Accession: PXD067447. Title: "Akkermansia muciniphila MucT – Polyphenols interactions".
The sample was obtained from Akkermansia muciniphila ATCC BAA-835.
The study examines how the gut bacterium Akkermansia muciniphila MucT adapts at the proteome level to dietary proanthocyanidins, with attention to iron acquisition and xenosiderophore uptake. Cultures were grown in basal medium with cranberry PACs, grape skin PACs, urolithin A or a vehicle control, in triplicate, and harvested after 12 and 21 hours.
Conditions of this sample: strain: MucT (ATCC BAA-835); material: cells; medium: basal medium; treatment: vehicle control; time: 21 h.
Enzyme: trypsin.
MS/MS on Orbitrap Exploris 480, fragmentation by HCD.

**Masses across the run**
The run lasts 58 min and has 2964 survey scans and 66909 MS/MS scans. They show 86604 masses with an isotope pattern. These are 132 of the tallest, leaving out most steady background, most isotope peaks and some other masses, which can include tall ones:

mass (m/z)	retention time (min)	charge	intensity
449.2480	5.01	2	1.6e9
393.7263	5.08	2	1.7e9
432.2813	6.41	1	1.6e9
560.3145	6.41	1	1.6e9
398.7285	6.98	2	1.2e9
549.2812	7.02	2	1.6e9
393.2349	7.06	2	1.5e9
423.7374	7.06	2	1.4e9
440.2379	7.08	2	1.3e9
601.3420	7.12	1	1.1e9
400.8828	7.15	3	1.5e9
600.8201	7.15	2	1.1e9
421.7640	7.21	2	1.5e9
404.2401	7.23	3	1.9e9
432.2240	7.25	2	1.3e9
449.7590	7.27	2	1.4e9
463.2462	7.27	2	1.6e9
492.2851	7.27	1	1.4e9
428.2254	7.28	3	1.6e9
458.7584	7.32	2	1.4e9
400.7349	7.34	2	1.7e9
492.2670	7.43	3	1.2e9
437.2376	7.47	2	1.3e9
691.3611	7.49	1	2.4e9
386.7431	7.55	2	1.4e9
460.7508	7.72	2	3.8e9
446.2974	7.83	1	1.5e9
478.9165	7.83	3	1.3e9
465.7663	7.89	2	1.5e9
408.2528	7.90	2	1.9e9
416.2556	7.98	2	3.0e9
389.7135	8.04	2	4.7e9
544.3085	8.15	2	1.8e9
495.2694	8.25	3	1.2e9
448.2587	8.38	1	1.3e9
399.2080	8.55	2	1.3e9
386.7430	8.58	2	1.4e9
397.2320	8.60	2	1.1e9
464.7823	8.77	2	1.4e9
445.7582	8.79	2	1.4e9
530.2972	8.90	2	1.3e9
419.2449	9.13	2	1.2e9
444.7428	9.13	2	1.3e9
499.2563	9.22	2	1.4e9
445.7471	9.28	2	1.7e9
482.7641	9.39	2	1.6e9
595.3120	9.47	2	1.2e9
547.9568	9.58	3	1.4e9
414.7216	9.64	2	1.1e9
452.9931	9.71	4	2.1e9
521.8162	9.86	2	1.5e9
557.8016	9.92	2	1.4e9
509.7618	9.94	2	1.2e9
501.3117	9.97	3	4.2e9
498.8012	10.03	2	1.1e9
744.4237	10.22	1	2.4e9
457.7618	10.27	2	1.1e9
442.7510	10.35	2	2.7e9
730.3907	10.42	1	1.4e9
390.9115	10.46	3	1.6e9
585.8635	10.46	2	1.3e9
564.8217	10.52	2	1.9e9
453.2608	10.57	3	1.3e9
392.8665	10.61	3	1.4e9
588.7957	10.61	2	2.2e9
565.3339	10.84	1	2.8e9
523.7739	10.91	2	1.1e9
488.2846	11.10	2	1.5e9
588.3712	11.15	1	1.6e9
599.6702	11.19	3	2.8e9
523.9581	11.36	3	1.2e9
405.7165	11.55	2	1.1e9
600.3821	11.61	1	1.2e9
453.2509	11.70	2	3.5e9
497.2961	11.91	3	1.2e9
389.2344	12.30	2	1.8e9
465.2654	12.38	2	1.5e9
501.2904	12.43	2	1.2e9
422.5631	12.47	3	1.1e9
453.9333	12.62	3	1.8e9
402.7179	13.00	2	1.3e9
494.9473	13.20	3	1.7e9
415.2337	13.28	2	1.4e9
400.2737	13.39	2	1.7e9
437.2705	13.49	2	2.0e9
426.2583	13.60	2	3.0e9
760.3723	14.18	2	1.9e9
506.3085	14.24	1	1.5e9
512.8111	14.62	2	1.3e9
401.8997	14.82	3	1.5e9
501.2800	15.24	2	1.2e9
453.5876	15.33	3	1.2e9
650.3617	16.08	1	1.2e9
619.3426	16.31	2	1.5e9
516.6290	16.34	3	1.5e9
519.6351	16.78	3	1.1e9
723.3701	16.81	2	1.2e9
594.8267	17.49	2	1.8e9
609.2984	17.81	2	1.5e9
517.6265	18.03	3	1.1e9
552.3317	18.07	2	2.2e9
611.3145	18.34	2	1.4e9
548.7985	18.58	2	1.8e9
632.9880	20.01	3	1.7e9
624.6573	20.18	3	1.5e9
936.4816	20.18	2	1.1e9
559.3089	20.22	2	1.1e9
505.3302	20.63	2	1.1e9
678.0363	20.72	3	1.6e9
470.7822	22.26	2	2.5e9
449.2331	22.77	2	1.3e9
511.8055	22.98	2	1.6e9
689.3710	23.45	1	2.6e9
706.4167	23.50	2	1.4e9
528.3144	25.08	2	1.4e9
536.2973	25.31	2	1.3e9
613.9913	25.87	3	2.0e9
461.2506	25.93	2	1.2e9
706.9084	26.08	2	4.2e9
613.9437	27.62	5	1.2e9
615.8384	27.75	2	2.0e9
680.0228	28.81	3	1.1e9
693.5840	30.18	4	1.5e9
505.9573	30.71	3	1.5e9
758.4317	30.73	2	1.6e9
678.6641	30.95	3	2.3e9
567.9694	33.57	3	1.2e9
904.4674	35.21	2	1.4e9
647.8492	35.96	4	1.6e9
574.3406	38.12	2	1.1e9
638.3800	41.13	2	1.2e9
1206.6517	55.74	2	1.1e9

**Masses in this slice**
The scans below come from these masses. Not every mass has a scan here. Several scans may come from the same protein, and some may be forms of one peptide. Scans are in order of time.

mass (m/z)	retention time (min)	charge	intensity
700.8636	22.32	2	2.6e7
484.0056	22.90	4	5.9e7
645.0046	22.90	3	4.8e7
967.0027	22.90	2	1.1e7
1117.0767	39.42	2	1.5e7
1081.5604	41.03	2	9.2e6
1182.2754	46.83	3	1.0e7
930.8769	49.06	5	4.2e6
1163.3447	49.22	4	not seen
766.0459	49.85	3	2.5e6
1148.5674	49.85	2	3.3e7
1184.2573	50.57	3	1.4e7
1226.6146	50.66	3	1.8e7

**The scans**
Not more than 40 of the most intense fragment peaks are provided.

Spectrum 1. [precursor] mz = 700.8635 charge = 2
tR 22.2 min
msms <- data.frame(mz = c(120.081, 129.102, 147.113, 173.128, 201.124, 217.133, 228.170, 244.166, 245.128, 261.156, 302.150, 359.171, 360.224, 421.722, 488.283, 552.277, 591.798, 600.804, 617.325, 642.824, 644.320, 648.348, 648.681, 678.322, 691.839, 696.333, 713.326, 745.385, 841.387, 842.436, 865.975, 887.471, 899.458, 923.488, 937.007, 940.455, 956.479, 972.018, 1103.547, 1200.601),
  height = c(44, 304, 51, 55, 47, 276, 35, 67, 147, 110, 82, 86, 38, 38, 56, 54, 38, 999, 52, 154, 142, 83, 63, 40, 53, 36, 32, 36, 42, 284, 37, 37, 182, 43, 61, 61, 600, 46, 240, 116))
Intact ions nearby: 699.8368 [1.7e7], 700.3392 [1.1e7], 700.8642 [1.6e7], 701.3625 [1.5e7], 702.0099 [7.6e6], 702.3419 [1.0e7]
Putative peptide: LSPFGGPGAEQVNK - confident
Assignments: 120.081 imm(F) | 129.102 y1-18 | 147.113 y1 | 173.128 a2 | 201.124 b2 | 217.133 PF-28 internal | 245.128 PF internal | 261.156 y2 | 302.150 PFG internal | 359.171 PFGG internal | 360.224 y3 | 421.722 y8(2+) | 488.283 y4 | 552.277 y11(2+) | 591.798 y12-18(2+) | 600.804 y12(2+) | 617.325 y5 | 644.320 y13(2+) | 745.385 y7 | 842.436 y8 | 899.458 y9 | 956.479 y10 | 1103.547 y11 | 1200.601 y12

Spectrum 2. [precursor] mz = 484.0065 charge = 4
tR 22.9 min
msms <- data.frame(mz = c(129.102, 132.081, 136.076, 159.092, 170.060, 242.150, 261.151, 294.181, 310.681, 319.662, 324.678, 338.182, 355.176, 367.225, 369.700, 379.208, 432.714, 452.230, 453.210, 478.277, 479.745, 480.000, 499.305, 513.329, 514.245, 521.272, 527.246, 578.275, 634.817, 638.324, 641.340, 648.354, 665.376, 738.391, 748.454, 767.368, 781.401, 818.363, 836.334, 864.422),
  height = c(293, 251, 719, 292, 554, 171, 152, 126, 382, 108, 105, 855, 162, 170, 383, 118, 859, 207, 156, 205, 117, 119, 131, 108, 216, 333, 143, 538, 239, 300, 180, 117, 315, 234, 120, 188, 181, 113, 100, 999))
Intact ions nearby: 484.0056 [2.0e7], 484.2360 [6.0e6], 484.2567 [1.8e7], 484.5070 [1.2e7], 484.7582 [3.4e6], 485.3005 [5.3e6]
Putative peptide: WGKPPVIGAYPEGKDYR - confident
Assignments: 136.076 imm(Y) | 159.092 imm(W) | 242.150 IGA internal | 294.181 PPV internal | 324.678 b6-17(2+) | 338.182 y2 | 355.176 b3-17 | 432.714 y7(2+) | 452.230 b4-17 | 453.210 y3 | 479.745 precursor-17(4+) | 480.000 precursor-17(4+)+i | 514.245 y8(2+) | 521.272 y14(3+) | 527.246 PEGKD internal | 578.275 y10(2+) | 634.817 y11(2+) | 638.324 y5 | 665.376 b6 | 767.368 y6 | 781.401 y14(2+) | 864.422 y7
Another precursor seems to contribute: GGDPYVFGR (2+), giving 379.208 y3 | 478.277 y4 | 641.340 y5 | 738.391 y6

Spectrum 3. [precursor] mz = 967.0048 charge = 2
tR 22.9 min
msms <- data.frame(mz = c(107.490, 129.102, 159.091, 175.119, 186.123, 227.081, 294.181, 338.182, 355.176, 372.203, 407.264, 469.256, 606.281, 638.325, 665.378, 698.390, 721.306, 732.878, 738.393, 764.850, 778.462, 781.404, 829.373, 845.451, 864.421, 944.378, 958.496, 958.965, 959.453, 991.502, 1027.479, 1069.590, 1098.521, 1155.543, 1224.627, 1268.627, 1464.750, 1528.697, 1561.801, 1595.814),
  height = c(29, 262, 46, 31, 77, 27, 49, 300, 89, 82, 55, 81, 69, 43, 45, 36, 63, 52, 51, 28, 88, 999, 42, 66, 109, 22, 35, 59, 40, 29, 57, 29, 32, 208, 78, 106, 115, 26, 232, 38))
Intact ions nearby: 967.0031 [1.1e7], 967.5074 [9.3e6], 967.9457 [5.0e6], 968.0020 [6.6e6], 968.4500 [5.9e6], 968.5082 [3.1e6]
Same neutral mass as scan 2, in a different charge state and at about the same time. The peaks in common include scan 2's b6, y2, y5, y7 and y14(2+).
Putative peptide: WGKPPVIGAYPEGKDYR - confident
Assignments: 159.091 imm(W) | 175.119 y1 | 186.123 GK internal | 294.181 PPV internal | 338.182 y2 | 355.176 b3-17 | 372.203 b3 | 407.264 PPVI internal | 469.256 b4 | 638.325 y5 | 665.378 b6 | 732.878 y13(2+) | 778.462 b7 | 781.404 y14(2+) | 845.451 y15(2+) | 864.421 y7 | 958.496 precursor-17(2+) | 1027.479 y8 | 1069.590 b10 | 1098.521 y9 | 1155.543 y10 | 1268.627 y11 | 1464.750 y13 | 1561.801 y14 | 1595.814 b15

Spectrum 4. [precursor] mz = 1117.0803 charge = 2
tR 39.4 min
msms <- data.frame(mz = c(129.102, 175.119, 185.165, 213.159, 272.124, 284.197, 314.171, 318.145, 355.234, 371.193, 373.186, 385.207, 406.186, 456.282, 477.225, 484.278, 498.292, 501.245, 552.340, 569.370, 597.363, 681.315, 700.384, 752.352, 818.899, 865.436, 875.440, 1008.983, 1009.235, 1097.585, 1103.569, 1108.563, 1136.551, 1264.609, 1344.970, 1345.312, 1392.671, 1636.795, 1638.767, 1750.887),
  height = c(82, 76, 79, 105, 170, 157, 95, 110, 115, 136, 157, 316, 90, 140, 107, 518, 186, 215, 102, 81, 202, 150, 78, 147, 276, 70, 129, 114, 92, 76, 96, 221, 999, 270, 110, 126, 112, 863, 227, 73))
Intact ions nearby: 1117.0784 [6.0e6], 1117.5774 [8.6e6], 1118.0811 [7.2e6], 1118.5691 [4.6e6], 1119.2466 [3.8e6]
Putative peptide: IVAAELPFQQPSSLAGFAGC[+71.0371]R - likely
Assignments: 175.119 y1 | 185.165 a2 | 213.159 b2 | 272.124 AAE internal | 284.197 b3 | 314.171 AEL internal | 355.234 b4 | 371.193 VAAE internal | 373.186 PFQ internal | 385.207 AAEL internal | 406.186 y3 | 456.282 a5 | 477.225 y4 | 484.278 b5 | 501.245 PFQQ internal | 569.370 a6 | 597.363 b6 | 681.315 y6 | 752.352 y7 | 818.899 y15(2+) | 865.436 y8 | 875.440 y16(2+) | 1108.563 precursor-17(2+) | 1136.551 y11 | 1264.609 y12 | 1392.671 y13 | 1636.795 y15

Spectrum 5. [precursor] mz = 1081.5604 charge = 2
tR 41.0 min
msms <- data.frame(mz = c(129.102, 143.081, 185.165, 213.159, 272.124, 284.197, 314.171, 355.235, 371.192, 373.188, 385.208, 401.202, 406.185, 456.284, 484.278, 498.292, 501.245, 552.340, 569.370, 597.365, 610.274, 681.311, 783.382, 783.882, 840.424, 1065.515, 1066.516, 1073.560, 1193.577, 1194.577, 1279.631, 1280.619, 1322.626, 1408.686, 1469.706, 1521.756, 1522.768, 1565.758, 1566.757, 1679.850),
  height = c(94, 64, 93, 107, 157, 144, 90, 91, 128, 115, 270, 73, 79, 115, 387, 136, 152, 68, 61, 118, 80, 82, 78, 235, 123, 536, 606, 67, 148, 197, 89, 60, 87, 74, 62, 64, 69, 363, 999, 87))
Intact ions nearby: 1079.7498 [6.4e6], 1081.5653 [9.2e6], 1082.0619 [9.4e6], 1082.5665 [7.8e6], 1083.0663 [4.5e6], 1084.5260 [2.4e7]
Putative peptide: IVAAELPFQQPSSLAGFAGCR - confident
Assignments: 185.165 a2 | 213.159 b2 | 272.124 AAE internal | 284.197 b3 | 314.171 AEL internal | 355.235 b4 | 371.192 VAAE internal | 373.188 PFQ internal | 385.208 AAEL internal | 406.185 y4 | 456.284 a5 | 484.278 b5 | 501.245 PFQQ internal | 569.370 a6 | 597.365 b6 | 610.274 y6 | 681.311 y7 | 783.382 y15(2+) | 1065.515 y11 | 1066.516 y11+i | 1193.577 y12 | 1194.577 y12+i | 1565.758 y15

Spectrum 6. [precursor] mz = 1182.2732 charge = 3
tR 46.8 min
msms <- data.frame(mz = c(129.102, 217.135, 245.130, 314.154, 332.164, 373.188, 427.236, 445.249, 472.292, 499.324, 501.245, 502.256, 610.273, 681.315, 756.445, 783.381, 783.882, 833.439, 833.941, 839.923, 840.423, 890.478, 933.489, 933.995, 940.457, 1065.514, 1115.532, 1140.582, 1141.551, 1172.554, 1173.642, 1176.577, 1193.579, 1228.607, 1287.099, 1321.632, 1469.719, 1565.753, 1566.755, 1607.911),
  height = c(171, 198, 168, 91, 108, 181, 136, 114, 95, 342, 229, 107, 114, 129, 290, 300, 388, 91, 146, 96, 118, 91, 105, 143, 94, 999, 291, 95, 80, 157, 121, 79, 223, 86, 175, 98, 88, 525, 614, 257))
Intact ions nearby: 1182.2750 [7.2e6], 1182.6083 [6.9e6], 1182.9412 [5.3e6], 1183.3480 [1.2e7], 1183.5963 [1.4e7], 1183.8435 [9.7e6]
Putative peptide: LSPFGGPGAEQVNKIVAAELPFQQPSSLAGFAGCR as its M+1 isotope - possible or LSPFGGPGAEQ[+0.9840]VNKIVAAELPFQQPSSLAGFAGCR - unlikely or LSPFGGPGAEQVN[+0.9840]KIVAAELPFQQPSSLAGFAGCR - unlikely
Assignments (top candidate): 373.188 PFQ internal | 427.236 b4-18 | 445.249 b4 | 501.245 PFQQ internal | 610.273 y6 | 681.315 y7 | 783.381 y15(2+) | 783.882 y15(2+)+i | 839.923 y16(2+) | 840.423 y16(2+)+i | 933.489 b19(2+) | 933.995 b19(2+)+i | 1065.514 y11 | 1140.582 b12 | 1193.579 y12 | 1321.632 y13 | 1565.753 y15 | 1566.755 y15+i

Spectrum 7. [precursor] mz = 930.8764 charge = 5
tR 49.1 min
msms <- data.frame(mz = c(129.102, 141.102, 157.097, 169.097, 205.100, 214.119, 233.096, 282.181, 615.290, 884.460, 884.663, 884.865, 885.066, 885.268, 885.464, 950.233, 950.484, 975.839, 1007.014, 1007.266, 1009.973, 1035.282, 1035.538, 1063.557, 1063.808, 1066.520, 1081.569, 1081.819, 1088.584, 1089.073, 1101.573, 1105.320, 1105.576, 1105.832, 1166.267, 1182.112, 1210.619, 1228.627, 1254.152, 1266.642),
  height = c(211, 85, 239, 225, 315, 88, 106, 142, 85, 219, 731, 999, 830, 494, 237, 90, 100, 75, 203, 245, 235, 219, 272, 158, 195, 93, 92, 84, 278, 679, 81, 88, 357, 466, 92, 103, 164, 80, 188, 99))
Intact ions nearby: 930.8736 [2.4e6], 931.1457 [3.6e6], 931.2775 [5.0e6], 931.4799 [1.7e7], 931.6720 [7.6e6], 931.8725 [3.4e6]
Putative peptide: TMPAILNLNWGAWEKPLVDQIKLPAEMWERNEGTNEEAKK - possible
Assignments: 129.102 y1-18 | 205.100 a2 | 233.096 b2 | 884.460 y38(5+) | 884.663 y38(5+)+i | 884.865 y38(5+)+2i | 885.066 y38(5+)+3i | 975.839 y25(3+) | 1009.973 y17(2+) | 1066.520 y18(2+) | 1166.267 y30(3+)

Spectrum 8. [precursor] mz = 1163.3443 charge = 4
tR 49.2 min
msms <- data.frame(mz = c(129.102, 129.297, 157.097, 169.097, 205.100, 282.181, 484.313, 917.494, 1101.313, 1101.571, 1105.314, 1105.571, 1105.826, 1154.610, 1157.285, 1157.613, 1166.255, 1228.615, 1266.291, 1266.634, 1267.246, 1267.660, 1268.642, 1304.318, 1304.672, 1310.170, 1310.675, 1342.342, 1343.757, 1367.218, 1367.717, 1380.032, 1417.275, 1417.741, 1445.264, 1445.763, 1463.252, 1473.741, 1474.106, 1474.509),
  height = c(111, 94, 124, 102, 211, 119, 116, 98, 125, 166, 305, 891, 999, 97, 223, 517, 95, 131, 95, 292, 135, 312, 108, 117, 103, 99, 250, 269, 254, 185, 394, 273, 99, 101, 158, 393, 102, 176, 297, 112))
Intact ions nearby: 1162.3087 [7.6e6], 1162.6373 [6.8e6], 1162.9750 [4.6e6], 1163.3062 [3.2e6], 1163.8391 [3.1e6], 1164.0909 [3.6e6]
Putative peptide: TMPAILNLNWGAWEKPLVDQIKLPAEMWERNEGTNEEAKK - possible
Assignments: 129.102 y1-18 | 205.100 a2 | 1105.314 y38(4+) | 1105.571 y38(4+)+i | 1105.826 y38(4+)+2i | 1154.610 b10 | 1166.255 y30(3+) | 1266.291 y32(3+) | 1266.634 y32(3+)+i | 1463.252 y25(2+)

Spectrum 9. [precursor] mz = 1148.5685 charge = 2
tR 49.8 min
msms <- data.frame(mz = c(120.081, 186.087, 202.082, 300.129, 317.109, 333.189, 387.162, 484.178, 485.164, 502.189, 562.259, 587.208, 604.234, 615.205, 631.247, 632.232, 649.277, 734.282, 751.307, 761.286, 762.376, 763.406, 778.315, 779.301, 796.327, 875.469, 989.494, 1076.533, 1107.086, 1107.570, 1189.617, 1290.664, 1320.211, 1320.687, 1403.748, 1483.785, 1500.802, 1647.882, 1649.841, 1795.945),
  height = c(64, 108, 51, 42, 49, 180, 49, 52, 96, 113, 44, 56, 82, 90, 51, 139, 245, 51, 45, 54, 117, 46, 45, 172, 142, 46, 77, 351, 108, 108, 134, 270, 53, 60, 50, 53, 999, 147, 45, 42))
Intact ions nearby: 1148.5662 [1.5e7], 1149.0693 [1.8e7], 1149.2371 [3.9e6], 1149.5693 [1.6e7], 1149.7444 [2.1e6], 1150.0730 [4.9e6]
Putative peptide: NANSDFFPITISNILSNDGTR - confident
Assignments: 120.081 imm(F) | 186.087 b2 | 202.082 NS internal | 300.129 b3 | 317.109 NSD internal | 333.189 y3 | 387.162 b4 | 484.178 b5-18 | 485.164 b5-17 | 502.189 b5 | 562.259 y5 | 631.247 b6-18 | 632.232 b6-17 | 762.376 y7 | 778.315 b7-18 | 779.301 b7-17 | 796.327 b7 | 989.494 y9 | 1076.533 y10 | 1189.617 y11 | 1290.664 y12 | 1403.748 y13 | 1483.785 y14-17 | 1500.802 y14 | 1647.882 y15

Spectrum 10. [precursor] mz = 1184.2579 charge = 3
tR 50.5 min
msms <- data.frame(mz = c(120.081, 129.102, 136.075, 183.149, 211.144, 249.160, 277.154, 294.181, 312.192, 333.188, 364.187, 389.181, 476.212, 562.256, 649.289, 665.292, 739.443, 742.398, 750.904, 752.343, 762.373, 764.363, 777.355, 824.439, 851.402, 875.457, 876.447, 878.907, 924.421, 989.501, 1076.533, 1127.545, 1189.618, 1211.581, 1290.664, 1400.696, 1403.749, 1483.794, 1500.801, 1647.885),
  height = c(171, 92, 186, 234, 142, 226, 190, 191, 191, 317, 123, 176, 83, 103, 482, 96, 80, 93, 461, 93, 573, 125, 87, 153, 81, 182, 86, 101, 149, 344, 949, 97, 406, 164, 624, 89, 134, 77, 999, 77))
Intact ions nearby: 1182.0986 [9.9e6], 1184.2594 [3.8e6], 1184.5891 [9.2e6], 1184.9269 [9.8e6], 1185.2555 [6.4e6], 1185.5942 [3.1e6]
Against scan 9, this peptide measures about 1254.63 Da heavier. The peaks in common include scan 9's y5, y7, y9, y10, y11, y12, y13 and y14.
Putative peptide: LYSPYQFEVKNANSDFFPITISNILSNDGTR - confident
Assignments: 120.081 imm(F) | 136.075 imm(Y) | 183.149 PI-28 internal | 211.144 PI internal | 249.160 a2 | 277.154 b2 | 294.181 PIT-18 internal | 312.192 PIT internal | 333.188 y3 | 364.187 b3 | 389.181 PYQ internal | 476.212 SPYQ internal | 562.256 y5 | 649.289 y6 | 665.292 PYQFE internal | 750.904 y14(2+) | 762.373 y7 | 764.363 PYQFEV internal | 824.439 y15(2+) | 875.457 y8 | 878.907 b15(2+) | 989.501 y9 | 1076.533 y10 | 1127.545 b9 | 1189.618 y11 | 1290.664 y12 | 1403.749 y13 | 1500.801 y14

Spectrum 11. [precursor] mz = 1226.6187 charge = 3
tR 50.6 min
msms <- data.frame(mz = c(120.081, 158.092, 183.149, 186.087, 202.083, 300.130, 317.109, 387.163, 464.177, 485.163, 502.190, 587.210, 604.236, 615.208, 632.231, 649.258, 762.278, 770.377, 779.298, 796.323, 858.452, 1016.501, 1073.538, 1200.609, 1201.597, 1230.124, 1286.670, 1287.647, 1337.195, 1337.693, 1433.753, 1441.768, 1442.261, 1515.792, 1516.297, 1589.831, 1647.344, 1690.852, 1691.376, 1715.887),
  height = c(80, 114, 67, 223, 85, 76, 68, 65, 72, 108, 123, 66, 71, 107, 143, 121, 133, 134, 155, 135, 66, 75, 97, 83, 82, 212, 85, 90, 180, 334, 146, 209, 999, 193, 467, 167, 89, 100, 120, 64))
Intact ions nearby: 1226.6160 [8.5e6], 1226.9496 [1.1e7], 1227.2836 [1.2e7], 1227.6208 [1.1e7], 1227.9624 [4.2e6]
Against scan 9, the neutral mass is about 1381.71 Da heavier. Recurring here: that scan's b2, b3, b4, b5 and b7.
Putative peptide: NANSDFFPITISNILSNDGTRLSPFGGPGAEQVNK - possible
Assignments: 120.081 imm(F) | 158.092 a2 | 186.087 b2 | 300.130 b3 | 317.109 NSD internal | 387.163 b4 | 464.177 NSDF internal | 485.163 b5-17 | 502.190 b5 | 632.231 b6-17 | 649.258 b6 | 779.298 b7-17 | 796.323 b7 | 1200.609 y12 | 1287.647 y13 | 1441.768 y28(2+)

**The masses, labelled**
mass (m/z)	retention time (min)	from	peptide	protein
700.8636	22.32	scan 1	LSPFGGPGAEQVNK	Verru_Chthon cassette protein A (B2ULX2)
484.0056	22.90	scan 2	WGKPPVIGAYPEGKDYR	Verru_Chthon cassette protein A (B2ULX2)
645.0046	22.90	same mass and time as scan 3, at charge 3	WGKPPVIGAYPEGKDYR	Verru_Chthon cassette protein A (B2ULX2)
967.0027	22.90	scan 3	WGKPPVIGAYPEGKDYR	Verru_Chthon cassette protein A (B2ULX2)
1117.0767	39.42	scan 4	IVAAELPFQQPSSLAGFAGC[+71.0371]R (uncertain)	Verru_Chthon cassette protein A (B2ULX2), if the peptide is right
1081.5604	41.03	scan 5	IVAAELPFQQPSSLAGFAGCR	Verru_Chthon cassette protein A (B2ULX2)
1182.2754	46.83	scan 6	LSPFGGPGAEQVNKIVAAELPFQQPSSLAGFAGCR as its M+1 isotope (only a guess)	Verru_Chthon cassette protein A (B2ULX2), if the peptide is right
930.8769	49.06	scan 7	TMPAILNLNWGAWEKPLVDQIKLPAEMWERNEGTNEEAKK (uncertain)	Verru_Chthon cassette protein A (B2ULX2), if the peptide is right
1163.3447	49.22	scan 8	TMPAILNLNWGAWEKPLVDQIKLPAEMWERNEGTNEEAKK (uncertain)	Verru_Chthon cassette protein A (B2ULX2), if the peptide is right
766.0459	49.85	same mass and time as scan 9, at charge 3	NANSDFFPITISNILSNDGTR	Verru_Chthon cassette protein A (B2ULX2)
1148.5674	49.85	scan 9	NANSDFFPITISNILSNDGTR	Verru_Chthon cassette protein A (B2ULX2)
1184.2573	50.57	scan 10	LYSPYQFEVKNANSDFFPITISNILSNDGTR	Verru_Chthon cassette protein A (B2ULX2)
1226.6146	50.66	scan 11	NANSDFFPITISNILSNDGTRLSPFGGPGAEQVNK (uncertain)	Verru_Chthon cassette protein A (B2ULX2), if the peptide is right

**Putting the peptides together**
- Scans 1, 2, 3, 5, 9 and 10: 5 peptides of Verru_Chthon cassette protein A (Amuc_0172, B2ULX2). These scans cover residues 770-786 and 811-876 of its 1299 residues. Scans 4, 6, 7, 8 and 11 may belong here too.